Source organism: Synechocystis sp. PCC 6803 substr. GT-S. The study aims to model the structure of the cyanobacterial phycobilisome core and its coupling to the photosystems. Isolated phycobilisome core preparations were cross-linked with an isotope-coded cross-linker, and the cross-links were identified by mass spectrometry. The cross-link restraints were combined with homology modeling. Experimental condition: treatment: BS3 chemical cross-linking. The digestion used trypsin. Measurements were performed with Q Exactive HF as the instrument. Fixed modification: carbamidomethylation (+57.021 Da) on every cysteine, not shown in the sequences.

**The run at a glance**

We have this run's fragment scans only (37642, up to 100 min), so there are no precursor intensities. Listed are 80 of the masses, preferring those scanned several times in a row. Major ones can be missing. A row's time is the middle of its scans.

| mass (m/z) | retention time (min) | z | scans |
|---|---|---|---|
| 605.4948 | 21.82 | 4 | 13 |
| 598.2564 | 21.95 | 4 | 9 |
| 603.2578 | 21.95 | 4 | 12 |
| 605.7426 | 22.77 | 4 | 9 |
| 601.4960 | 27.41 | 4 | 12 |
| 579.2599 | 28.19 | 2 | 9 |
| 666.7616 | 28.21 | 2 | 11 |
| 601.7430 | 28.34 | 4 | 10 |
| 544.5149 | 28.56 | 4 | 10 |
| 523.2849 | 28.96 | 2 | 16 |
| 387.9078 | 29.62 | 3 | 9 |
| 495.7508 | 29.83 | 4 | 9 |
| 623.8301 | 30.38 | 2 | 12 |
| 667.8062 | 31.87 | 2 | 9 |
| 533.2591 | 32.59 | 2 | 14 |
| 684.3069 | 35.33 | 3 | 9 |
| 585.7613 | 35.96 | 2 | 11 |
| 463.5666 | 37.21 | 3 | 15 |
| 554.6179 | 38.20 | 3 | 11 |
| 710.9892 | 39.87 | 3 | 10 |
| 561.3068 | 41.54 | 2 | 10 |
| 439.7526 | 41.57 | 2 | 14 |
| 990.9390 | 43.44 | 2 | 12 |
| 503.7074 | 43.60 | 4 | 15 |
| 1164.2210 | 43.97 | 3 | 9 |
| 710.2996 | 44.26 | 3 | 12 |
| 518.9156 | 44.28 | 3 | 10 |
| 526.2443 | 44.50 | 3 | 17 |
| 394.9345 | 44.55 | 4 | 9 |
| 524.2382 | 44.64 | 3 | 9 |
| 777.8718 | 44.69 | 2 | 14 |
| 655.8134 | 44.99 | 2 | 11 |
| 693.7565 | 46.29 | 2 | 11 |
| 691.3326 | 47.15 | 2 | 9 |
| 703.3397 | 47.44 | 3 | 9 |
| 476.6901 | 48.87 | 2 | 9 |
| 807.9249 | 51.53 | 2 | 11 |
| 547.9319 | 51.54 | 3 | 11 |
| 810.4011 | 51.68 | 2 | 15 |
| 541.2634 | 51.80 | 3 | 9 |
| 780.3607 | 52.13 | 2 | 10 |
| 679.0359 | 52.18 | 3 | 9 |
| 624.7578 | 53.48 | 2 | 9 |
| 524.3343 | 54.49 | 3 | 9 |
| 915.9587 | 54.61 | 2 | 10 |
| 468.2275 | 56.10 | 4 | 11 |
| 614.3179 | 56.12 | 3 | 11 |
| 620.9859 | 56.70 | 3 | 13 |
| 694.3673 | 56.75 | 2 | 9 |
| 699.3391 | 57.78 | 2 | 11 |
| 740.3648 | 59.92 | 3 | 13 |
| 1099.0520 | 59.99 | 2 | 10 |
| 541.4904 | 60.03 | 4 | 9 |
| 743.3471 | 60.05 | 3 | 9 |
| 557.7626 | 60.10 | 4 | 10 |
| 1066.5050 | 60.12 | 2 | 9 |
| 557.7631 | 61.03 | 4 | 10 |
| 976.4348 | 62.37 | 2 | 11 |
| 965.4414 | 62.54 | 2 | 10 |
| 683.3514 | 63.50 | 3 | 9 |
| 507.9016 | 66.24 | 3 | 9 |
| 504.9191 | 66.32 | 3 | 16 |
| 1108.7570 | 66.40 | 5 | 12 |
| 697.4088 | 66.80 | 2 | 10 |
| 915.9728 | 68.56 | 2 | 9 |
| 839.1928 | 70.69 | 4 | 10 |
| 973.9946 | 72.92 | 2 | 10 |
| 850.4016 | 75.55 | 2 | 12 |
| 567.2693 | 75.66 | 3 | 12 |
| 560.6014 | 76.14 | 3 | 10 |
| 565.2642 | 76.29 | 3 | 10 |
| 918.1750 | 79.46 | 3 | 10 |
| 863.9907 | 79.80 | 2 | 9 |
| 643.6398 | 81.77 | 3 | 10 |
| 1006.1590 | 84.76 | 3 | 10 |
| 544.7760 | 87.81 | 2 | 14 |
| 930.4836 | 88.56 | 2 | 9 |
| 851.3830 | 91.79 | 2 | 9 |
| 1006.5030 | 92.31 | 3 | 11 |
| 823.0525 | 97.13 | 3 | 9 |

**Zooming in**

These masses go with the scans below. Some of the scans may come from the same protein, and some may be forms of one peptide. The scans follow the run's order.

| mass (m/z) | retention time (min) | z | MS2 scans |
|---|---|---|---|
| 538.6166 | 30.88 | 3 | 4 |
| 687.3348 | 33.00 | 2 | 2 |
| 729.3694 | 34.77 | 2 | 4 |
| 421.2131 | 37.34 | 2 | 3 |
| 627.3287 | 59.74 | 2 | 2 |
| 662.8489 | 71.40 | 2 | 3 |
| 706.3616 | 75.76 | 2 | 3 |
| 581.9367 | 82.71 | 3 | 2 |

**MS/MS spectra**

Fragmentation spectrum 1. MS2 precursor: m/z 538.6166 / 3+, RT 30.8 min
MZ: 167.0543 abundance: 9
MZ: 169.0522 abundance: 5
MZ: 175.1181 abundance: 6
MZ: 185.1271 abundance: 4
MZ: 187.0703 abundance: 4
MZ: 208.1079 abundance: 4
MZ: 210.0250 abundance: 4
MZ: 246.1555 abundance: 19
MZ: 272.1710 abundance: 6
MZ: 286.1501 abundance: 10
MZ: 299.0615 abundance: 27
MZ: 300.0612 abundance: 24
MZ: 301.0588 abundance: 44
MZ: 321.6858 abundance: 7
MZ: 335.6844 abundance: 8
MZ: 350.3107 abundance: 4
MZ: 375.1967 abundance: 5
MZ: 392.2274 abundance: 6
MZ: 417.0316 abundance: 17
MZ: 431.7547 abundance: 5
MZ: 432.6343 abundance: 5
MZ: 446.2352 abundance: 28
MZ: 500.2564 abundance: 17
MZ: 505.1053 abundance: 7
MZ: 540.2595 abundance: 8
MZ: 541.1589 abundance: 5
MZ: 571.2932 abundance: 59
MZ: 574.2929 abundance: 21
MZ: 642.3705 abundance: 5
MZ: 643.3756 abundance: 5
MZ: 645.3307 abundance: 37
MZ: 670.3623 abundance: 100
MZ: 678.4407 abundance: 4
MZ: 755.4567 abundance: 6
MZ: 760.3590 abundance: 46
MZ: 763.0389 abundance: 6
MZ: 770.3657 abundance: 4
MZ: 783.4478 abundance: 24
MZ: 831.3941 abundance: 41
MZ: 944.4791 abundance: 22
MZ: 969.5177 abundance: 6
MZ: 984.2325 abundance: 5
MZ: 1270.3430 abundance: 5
Plausible peptides:
1) RQSQAVIADAQAEAR	confident
Assignments:
175.12: y1
246.16: y2
375.20: y3
446.24: y4
574.29: y5
645.33: y6
760.36: y7
831.39: y8
944.48: y9
500.26: b4
571.29: b5
286.15: b5++
670.36: b6
335.68: b6++
783.45: b7
392.23: b7++
969.52: b9
642.37: a6
185.13: internal IA
187.07: internal AD

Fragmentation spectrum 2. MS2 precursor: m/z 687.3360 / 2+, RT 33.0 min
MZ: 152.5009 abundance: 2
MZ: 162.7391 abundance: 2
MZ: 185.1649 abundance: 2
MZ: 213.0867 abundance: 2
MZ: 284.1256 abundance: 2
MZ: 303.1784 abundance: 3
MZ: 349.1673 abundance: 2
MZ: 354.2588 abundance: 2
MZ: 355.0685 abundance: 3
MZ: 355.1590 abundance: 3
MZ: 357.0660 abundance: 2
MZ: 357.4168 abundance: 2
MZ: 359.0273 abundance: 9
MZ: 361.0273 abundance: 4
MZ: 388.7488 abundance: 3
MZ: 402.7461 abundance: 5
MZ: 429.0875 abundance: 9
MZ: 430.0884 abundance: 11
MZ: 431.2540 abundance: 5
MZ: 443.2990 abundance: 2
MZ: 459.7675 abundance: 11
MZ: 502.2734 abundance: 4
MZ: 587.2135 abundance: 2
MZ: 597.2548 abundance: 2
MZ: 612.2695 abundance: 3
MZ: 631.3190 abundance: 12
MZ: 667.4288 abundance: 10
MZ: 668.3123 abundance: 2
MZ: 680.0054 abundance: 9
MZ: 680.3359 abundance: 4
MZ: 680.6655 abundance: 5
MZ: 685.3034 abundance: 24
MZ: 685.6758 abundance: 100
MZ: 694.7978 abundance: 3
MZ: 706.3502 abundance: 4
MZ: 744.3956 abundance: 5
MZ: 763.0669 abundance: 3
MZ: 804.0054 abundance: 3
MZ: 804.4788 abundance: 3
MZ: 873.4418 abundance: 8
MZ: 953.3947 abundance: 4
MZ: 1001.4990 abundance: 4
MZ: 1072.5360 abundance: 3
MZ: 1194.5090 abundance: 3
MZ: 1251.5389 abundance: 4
Plausible peptides:
1) ETAAQEIEAQRQ	confident
Assignments:
303.18: y2
502.27: y4
631.32: y5
744.40: y6
873.44: y7
1001.50: y8
1072.54: y9
213.09: b2-H2O
284.13: b3-H2O
355.16: b4-H2O

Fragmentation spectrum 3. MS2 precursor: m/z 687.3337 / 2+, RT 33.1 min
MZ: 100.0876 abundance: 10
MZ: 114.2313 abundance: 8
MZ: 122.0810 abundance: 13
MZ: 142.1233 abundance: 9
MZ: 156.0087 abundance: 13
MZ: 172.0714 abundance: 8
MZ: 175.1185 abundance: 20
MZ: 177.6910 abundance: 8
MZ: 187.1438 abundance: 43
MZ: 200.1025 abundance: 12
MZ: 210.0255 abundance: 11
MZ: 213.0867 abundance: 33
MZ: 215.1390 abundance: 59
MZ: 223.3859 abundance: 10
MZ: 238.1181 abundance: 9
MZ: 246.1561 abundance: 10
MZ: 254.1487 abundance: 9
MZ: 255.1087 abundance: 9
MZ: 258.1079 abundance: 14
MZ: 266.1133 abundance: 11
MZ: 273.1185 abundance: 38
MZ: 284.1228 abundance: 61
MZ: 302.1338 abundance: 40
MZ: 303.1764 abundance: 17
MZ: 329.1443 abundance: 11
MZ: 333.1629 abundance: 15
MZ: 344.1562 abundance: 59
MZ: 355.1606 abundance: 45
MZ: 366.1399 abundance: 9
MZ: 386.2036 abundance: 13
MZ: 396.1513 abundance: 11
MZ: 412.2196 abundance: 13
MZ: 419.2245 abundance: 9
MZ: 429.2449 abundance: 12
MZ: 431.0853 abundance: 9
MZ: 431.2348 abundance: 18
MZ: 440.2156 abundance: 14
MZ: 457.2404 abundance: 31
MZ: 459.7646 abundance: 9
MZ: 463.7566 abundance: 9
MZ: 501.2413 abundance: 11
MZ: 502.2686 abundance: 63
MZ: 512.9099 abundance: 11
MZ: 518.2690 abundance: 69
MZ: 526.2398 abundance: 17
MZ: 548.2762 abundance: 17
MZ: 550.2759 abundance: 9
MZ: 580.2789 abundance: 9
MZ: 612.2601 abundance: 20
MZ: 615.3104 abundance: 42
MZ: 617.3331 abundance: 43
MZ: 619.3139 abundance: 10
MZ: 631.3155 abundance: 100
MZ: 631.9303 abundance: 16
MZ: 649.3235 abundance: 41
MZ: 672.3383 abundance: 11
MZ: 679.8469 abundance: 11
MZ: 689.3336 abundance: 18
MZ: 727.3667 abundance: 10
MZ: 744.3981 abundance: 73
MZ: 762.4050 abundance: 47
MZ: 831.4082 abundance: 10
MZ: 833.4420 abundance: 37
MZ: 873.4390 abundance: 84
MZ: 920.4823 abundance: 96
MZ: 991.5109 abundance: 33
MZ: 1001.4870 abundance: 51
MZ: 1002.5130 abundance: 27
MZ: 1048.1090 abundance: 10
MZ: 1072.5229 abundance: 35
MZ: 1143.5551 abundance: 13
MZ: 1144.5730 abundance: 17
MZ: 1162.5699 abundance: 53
Same precursor as scan 2 and at about the same time. Shared peaks include that scan's y2, y4, y5, y6, y7, y8 and y9.
Plausible peptides:
1) ETAAQEIEAQRQ	confident
Assignments:
303.18: y2
431.23: y3
502.27: y4
631.32: y5
744.40: y6
873.44: y7
1001.49: y8
1072.52: y9
1143.56: y10
302.13: b3
727.37: y6-NH3
213.09: b2-H2O
284.12: b3-H2O
355.16: b4-H2O
612.26: b6-H2O
329.14: internal AQE

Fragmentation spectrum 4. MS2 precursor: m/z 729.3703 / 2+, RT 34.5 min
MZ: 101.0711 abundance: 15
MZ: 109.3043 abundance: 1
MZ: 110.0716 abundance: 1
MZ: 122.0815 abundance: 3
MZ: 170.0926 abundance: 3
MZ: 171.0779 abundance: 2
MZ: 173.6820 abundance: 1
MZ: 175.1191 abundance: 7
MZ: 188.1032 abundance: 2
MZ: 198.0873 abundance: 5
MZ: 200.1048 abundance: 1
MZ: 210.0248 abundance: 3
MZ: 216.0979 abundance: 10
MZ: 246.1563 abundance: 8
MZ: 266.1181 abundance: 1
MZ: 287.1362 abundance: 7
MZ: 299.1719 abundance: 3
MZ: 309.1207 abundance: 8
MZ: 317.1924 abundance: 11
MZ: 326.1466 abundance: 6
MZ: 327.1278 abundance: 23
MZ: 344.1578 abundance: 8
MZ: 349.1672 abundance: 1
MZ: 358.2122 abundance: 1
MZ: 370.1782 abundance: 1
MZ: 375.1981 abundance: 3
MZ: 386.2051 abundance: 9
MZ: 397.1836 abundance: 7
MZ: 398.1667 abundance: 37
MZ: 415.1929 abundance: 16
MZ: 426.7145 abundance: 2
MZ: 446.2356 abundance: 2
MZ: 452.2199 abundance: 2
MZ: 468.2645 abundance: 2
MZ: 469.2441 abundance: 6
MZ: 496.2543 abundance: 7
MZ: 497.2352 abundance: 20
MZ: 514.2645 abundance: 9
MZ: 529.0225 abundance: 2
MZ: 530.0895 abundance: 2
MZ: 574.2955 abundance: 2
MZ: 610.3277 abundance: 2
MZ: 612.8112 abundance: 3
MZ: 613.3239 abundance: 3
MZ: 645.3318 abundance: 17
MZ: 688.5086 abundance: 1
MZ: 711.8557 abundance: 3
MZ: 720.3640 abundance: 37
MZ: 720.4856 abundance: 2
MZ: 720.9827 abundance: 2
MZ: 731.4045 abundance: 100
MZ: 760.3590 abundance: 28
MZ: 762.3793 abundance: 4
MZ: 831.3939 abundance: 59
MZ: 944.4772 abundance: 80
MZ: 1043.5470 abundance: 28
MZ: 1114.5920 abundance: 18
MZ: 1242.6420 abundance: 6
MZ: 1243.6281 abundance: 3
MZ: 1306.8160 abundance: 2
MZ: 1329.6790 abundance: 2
Relative to scan 1, the neutral mass is about 156.10 Da lighter. Shared peaks include that scan's y2, y3, y4, y5, y6, y7, y8 and y9. Shifted by that mass: that scan's b4 to 344.16 (b3 here), b5 to 415.19 (b4 here), b6 to 514.26 (b5 here).
Plausible peptides:
1) QSQAVIADAQAEAR	confident
Assignments:
175.12: y1
246.16: y2
375.20: y3
446.24: y4
574.30: y5
645.33: y6
760.36: y7
831.39: y8
944.48: y9
1043.55: y10
1114.59: y11
1242.64: y12
1329.68: y13
216.10: b2
344.16: b3
415.19: b4
514.26: b5
198.09: b2-H2O
326.15: b3-H2O
327.13: b3-NH3
397.18: b4-H2O
398.17: b4-NH3
496.25: b5-H2O
497.24: b5-NH3
610.33: b6-NH3
101.07: a1
188.10: a2
720.36: parent-H2O++
200.10: internal QA
287.14: internal SQA
299.17: internal QAV
386.21: internal SQAV

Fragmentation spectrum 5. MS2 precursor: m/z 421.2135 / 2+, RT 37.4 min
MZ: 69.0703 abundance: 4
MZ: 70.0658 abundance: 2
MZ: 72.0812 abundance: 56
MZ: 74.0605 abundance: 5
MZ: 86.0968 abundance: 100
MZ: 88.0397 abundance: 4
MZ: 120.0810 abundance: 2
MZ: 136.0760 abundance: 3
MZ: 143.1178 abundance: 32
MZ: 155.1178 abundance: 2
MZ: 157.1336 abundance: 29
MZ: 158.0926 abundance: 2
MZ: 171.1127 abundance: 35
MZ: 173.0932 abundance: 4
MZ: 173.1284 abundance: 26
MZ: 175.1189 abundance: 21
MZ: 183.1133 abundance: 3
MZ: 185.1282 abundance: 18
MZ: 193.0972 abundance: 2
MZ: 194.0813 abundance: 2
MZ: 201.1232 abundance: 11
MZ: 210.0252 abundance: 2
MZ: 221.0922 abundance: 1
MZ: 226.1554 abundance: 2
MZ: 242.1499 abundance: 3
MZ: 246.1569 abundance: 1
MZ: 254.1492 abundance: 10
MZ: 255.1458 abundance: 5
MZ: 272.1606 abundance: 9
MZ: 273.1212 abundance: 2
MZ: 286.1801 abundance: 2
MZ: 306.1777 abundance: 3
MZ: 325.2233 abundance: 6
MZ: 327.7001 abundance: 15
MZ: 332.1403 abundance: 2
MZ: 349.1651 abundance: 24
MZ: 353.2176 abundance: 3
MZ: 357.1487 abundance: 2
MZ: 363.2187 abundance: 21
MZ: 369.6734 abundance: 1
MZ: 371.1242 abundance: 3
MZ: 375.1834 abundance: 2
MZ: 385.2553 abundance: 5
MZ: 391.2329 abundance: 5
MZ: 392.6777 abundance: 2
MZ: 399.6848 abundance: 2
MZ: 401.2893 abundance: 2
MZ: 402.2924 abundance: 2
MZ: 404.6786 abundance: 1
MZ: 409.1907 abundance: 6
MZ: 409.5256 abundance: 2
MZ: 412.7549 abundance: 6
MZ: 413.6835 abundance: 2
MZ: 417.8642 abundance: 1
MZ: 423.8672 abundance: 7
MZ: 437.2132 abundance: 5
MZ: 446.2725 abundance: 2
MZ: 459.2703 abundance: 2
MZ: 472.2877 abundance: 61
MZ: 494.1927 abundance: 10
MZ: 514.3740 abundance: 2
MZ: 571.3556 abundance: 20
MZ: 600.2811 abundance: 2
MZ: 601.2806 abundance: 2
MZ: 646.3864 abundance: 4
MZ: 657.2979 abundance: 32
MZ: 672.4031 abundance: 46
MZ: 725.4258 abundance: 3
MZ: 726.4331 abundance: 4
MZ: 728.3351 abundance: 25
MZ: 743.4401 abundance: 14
Plausible peptides:
1) IAGYFDR	fairly confident
Assignments:
175.12: y1
437.21: y3
600.28: y4
657.30: y5
728.34: y6
185.13: b2
242.15: b3
158.09: y1-NH3
273.12: y2-NH3
157.13: a2
86.10: immonium L/I
88.04: immonium D
120.08: immonium F
136.08: immonium Y

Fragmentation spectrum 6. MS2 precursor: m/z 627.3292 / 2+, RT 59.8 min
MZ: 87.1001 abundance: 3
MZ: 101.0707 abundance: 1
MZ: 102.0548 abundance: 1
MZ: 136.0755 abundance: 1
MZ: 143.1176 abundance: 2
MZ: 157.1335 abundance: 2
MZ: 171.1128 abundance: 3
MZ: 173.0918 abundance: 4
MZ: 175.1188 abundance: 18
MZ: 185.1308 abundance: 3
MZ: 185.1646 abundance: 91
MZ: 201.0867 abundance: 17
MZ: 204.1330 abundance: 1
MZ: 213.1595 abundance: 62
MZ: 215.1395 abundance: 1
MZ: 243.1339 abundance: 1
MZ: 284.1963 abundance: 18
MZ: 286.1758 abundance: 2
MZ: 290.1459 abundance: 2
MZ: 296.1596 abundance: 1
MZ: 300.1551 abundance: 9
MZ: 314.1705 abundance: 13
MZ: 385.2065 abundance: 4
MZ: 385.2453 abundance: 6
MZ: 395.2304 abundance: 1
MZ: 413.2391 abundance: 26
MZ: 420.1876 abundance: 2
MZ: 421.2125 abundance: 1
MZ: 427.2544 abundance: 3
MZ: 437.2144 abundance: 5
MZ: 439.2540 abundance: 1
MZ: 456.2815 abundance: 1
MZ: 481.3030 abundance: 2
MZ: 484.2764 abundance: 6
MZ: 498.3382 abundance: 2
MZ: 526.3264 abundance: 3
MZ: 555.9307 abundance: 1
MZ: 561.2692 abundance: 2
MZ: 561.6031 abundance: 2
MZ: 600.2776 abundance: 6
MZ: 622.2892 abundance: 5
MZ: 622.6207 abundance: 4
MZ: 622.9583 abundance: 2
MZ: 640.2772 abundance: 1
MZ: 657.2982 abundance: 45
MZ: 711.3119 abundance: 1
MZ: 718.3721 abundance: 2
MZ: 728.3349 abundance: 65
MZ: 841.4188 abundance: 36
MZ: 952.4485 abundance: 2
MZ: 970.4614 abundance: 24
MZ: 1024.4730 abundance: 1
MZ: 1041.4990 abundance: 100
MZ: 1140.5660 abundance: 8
Relative to scan 5, this peptide measures about 412.23 Da heavier. Shared peaks include scan 5's y1, y3, y4, y5 and y6.
Plausible peptides:
1) IVAEIAGYFDR	confident
Assignments:
175.12: y1
290.15: y2
437.21: y3
600.28: y4
657.30: y5
728.33: y6
841.42: y7
421.21: y7++
970.46: y8
1041.50: y9
1140.57: y10
213.16: b2
284.20: b3
413.24: b4
526.33: b5
420.19: y3-NH3
640.28: y5-NH3
711.31: y6-NH3
952.45: y8-H2O
1024.47: y9-NH3
395.23: b4-H2O
185.16: a2
385.25: a4
143.12: internal VA-CO
171.11: internal VA
173.09: internal AE-CO
201.09: internal AE
215.14: internal EI-CO
243.13: internal EI
296.16: internal AEI-H2O
300.16: internal VAE
314.17: internal AEI
385.21: internal AEIA
102.05: immonium E
136.08: immonium Y

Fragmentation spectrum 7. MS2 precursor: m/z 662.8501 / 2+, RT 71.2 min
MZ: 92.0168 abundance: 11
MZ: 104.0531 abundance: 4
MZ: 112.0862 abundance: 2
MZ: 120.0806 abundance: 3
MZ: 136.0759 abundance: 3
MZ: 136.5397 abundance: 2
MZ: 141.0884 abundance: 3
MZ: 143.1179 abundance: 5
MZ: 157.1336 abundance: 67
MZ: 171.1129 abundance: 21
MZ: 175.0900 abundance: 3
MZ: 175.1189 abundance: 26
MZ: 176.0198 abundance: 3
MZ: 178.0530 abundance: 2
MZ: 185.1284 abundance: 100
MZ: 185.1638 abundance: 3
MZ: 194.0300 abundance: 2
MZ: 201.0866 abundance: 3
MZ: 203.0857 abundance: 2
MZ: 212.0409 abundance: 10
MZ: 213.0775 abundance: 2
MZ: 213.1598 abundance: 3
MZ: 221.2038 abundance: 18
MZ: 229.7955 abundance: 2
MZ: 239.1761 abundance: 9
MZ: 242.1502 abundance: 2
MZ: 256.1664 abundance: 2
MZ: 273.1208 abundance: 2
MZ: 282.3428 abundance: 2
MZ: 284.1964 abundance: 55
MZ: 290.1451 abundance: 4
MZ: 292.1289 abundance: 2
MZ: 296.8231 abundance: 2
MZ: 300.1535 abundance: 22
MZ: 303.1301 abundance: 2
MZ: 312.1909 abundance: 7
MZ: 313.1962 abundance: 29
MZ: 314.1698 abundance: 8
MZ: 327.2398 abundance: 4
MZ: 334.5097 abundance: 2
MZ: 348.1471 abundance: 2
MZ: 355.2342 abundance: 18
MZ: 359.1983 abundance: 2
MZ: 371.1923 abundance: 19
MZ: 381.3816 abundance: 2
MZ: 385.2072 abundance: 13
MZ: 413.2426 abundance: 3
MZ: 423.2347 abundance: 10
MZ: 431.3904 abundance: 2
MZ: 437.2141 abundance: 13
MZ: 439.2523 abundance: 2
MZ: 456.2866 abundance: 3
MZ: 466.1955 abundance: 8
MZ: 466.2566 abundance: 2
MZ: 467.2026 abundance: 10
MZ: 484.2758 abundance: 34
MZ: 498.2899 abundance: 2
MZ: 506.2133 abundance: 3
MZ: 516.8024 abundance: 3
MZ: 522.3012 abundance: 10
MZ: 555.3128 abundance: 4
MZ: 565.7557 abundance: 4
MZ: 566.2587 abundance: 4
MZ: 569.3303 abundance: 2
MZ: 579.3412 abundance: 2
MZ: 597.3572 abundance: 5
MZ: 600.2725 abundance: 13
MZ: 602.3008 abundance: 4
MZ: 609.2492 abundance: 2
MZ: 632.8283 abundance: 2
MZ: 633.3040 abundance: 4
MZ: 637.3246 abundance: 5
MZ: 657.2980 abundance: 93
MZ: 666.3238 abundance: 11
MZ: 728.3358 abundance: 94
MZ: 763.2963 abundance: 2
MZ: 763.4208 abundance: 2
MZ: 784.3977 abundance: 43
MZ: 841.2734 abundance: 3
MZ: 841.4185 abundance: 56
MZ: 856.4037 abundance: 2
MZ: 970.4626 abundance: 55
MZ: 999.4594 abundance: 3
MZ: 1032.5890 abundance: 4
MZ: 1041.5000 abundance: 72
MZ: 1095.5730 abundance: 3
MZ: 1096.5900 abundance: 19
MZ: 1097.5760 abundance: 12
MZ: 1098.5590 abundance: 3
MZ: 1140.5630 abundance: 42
Compared with scan 6, this peptide measures about 71.04 Da heavier. Shared peaks include that scan's y3, y4, y5, y6, y7, y8, y9 and y10. Shifted by that mass: that scan's b2 to 284.20 (b3 here), b3 to 355.23 (b4 here), b4 to 484.28 (b5 here), b5 to 597.36 (b6 here).
Plausible peptides:
1) AIVAEIAGYFDR	confident
Assignments:
175.12: y1
290.15: y2
437.21: y3
600.27: y4
657.30: y5
728.34: y6
841.42: y7
970.46: y8
1041.50: y9
1140.56: y10
185.13: b2
284.20: b3
355.23: b4
484.28: b5
597.36: b6
273.12: y2-NH3
157.13: a2
327.24: a4
143.12: internal VA-CO
171.11: internal VA
185.16: internal IV-CO
201.09: internal AE
213.16: internal IV
242.15: internal IAG
292.13: internal AGY
300.15: internal VAE
314.17: internal AEI
371.19: internal EIAG
385.21: internal AEIA
112.09: immonium R-NH3
120.08: immonium F
136.08: immonium Y

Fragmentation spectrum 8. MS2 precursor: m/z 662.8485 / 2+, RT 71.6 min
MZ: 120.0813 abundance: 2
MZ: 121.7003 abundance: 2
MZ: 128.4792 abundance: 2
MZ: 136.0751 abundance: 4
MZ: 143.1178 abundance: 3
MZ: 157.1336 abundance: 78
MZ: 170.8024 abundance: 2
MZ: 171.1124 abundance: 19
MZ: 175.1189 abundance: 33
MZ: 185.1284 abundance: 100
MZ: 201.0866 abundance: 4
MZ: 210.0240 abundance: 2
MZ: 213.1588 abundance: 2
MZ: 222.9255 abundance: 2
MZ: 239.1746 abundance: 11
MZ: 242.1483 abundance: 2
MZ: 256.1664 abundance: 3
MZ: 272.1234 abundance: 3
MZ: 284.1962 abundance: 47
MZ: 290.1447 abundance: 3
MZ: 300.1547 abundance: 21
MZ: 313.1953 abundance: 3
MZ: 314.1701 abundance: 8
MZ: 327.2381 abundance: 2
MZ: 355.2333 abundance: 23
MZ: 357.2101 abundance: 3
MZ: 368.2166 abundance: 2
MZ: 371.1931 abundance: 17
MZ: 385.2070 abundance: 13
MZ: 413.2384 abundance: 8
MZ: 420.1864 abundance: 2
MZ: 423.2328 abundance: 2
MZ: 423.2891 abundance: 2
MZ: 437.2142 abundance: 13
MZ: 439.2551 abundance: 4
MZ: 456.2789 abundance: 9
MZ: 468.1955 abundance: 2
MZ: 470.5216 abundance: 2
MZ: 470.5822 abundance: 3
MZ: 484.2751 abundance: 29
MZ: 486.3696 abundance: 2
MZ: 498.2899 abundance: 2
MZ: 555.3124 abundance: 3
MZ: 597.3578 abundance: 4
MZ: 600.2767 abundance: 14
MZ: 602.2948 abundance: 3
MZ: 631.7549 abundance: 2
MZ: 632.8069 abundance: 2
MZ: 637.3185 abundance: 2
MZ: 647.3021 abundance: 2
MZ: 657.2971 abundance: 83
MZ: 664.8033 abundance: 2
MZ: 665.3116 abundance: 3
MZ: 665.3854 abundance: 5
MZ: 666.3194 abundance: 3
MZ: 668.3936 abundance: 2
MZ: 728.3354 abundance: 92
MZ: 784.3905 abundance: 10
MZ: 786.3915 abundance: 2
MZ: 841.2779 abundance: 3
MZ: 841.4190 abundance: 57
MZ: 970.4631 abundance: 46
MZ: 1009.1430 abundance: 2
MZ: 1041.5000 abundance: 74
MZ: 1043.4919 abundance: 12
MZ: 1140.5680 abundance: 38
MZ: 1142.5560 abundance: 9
Same precursor as scan 7 and at about the same time. The peaks in common include that scan's y3, y4, y5, y6, y7, y8, y9 and y10.
Plausible peptides:
1) AIVAEIAGYFDR	confident
Assignments:
175.12: y1
290.14: y2
437.21: y3
600.28: y4
657.30: y5
728.34: y6
841.42: y7
970.46: y8
1041.50: y9
1140.57: y10
185.13: b2
284.20: b3
355.23: b4
484.28: b5
597.36: b6
668.39: b7
420.19: y3-NH3
157.13: a2
327.24: a4
456.28: a5
143.12: internal VA-CO
171.11: internal VA
201.09: internal AE
213.16: internal IV
242.15: internal IAG
300.15: internal VAE
314.17: internal AEI
371.19: internal EIAG
385.21: internal AEIA
413.24: internal IVAE
120.08: immonium F
136.08: immonium Y

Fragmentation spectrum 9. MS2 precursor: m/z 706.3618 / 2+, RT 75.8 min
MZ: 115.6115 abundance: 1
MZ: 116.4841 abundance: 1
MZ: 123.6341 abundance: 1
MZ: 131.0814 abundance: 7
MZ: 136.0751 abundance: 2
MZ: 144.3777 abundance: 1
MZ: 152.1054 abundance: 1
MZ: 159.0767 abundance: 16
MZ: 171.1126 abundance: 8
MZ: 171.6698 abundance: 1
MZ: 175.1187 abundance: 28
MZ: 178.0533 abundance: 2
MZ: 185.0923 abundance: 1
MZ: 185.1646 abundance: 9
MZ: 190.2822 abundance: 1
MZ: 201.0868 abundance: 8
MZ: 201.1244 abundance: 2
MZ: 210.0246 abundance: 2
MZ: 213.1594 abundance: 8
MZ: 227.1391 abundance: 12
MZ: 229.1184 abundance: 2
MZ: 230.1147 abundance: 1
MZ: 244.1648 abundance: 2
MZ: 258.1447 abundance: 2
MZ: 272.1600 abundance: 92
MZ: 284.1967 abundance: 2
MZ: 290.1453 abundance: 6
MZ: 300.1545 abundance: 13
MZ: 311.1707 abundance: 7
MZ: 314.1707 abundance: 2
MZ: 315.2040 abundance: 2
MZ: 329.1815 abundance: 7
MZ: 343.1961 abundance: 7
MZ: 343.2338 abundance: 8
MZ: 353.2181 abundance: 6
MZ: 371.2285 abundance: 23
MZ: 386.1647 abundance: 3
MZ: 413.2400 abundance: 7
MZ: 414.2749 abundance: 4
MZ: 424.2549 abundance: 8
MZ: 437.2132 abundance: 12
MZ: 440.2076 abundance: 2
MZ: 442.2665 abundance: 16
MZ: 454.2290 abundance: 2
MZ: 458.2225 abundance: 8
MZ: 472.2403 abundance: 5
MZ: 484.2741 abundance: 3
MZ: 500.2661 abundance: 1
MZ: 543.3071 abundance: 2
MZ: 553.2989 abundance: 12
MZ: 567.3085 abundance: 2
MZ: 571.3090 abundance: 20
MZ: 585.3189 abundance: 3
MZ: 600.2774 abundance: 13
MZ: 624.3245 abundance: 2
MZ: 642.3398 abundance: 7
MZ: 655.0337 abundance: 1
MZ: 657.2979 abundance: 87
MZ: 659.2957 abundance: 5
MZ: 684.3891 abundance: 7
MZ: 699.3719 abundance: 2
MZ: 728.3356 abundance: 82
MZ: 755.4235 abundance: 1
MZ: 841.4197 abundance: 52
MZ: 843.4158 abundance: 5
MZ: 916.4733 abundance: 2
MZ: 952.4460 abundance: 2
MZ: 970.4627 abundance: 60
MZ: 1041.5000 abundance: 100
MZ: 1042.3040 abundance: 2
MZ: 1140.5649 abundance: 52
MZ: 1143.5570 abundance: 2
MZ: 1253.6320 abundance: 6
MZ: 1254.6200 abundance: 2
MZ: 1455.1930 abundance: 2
Against scan 7, the neutral mass is about 87.02 Da heavier. The peaks in common include that scan's y3, y4, y5, y6, y7, y8, y9 and y10. Shifted by that mass: that scan's b2 to 272.16 (b3 here), b3 to 371.23 (b4 here), b4 to 442.27 (b5 here), b5 to 571.31 (b6 here), b6 to 684.39 (b7 here).
Plausible peptides:
1) SAIVAEIAGYFDR	confident
Assignments:
175.12: y1
290.15: y2
437.21: y3
600.28: y4
657.30: y5
728.34: y6
841.42: y7
970.46: y8
1041.50: y9
1140.56: y10
159.08: b2
272.16: b3
371.23: b4
442.27: b5
571.31: b6
684.39: b7
755.42: b8
952.45: y8-H2O
353.22: b4-H2O
424.25: b5-H2O
553.30: b6-H2O
131.08: a2
244.16: a3
343.23: a4
171.11: internal VA
185.16: internal IV-CO
201.09: internal AE
213.16: internal IV
284.20: internal AIV
300.15: internal VAE
314.17: internal AEI
413.24: internal IVAE
136.08: immonium Y

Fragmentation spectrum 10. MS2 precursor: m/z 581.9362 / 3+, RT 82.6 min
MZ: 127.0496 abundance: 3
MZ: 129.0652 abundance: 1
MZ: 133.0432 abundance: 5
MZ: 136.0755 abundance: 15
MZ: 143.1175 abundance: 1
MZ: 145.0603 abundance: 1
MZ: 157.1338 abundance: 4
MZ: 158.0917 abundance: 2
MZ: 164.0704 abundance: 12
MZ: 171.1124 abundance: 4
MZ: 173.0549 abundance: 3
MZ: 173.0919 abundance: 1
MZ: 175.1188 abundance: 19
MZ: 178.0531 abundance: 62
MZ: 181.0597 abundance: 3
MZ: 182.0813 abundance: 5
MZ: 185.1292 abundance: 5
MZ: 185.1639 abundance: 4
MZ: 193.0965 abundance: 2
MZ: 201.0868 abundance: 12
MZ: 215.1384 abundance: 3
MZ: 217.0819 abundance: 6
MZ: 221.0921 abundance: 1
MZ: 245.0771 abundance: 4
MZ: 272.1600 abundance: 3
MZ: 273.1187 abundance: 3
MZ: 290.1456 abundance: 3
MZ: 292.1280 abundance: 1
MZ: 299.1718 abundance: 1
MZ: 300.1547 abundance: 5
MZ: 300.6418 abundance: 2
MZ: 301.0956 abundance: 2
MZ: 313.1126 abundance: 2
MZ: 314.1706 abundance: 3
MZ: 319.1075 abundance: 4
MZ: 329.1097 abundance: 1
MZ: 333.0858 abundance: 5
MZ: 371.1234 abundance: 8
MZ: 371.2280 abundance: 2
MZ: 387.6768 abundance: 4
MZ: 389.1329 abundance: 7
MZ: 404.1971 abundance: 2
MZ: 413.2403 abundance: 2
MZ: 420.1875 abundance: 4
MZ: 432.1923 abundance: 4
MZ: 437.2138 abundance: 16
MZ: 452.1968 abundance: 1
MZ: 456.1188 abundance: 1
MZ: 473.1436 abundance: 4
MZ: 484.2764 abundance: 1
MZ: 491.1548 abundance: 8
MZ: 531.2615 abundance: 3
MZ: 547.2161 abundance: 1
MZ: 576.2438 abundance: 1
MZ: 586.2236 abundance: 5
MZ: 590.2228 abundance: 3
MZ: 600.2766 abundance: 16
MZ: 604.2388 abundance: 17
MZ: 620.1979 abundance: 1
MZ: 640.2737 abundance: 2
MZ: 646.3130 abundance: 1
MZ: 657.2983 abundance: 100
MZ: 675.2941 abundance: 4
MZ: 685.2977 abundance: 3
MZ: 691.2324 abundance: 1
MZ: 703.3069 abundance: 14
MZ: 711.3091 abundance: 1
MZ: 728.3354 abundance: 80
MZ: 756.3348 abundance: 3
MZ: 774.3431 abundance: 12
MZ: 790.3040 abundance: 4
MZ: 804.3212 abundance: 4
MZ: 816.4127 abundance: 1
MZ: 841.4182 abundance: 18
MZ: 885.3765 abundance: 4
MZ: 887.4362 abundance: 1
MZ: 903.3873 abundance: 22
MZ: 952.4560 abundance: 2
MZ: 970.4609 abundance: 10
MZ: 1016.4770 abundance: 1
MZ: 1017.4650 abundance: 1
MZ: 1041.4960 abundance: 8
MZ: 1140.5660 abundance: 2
Compared with scan 9, the neutral mass is about 332.08 Da heavier. Shared peaks include that scan's y3, y4, y5, y6, y7, y8, y9 and y10. Moved by the same mass: that scan's b2 to 491.15 (b5 here), b3 to 604.24 (b6 here), b4 to 703.31 (b7 here), b5 to 774.34 (b8 here), b6 to 903.39 (b9 here).
Plausible peptides:
1) GDCSAIVAEIAGYFDR	confident
Assignments:
175.12: y1
290.15: y2
437.21: y3
600.28: y4
300.64: y4++
657.30: y5
728.34: y6
841.42: y7
970.46: y8
1041.50: y9
1140.57: y10
173.05: b2
333.09: b3
491.15: b5
604.24: b6
703.31: b7
774.34: b8
903.39: b9
1016.48: b10
158.09: y1-NH3
273.12: y2-NH3
420.19: y3-NH3
292.13: y4-NH3++
640.27: y5-NH3
711.31: y6-NH3
952.46: y8-H2O
473.14: b5-H2O
586.22: b6-H2O
685.30: b7-H2O
756.33: b8-H2O
885.38: b9-H2O
145.06: a2
576.24: a6
129.07: internal AG
143.12: internal VA-CO
157.13: internal AI-CO
171.11: internal VA
173.09: internal AE-CO
185.13: internal AI
193.10: internal GY-CO
201.09: internal AE
221.09: internal GY
272.16: internal SAI
300.15: internal VAE
301.10: internal CSA-H2O
314.17: internal AEI
319.11: internal CSA
371.23: internal SAIV
413.24: internal IVAE
432.19: internal CSAI
133.04: immonium C(cam)
136.08: immonium Y

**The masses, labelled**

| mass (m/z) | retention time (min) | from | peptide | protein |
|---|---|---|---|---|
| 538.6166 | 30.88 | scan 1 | RQSQAVIADAQAEAR | atpF2 |
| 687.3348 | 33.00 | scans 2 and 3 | ETAAQEIEAQRQ | atpF2 |
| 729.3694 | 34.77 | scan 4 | QSQAVIADAQAEAR | atpF2 |
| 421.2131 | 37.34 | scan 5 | IAGYFDR | cpcB |
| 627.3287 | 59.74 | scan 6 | IVAEIAGYFDR | cpcB |
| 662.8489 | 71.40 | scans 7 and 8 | AIVAEIAGYFDR | cpcB |
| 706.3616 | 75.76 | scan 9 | SAIVAEIAGYFDR | cpcB |
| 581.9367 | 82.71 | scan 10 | GDCSAIVAEIAGYFDR | cpcB |

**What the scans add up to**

- Scans 1, 2, 3 and 4: 3 peptides of ATP synthase subunit b' (atpF2, P27183). These scans cover residues 71-85 and 104-115 of its 143 residues.
- Scans 5, 6, 7, 8, 9 and 10: 5 peptides of C-phycocyanin beta subunit (cpcB, Q54714). These scans cover residues 151-166 of its 172 residues.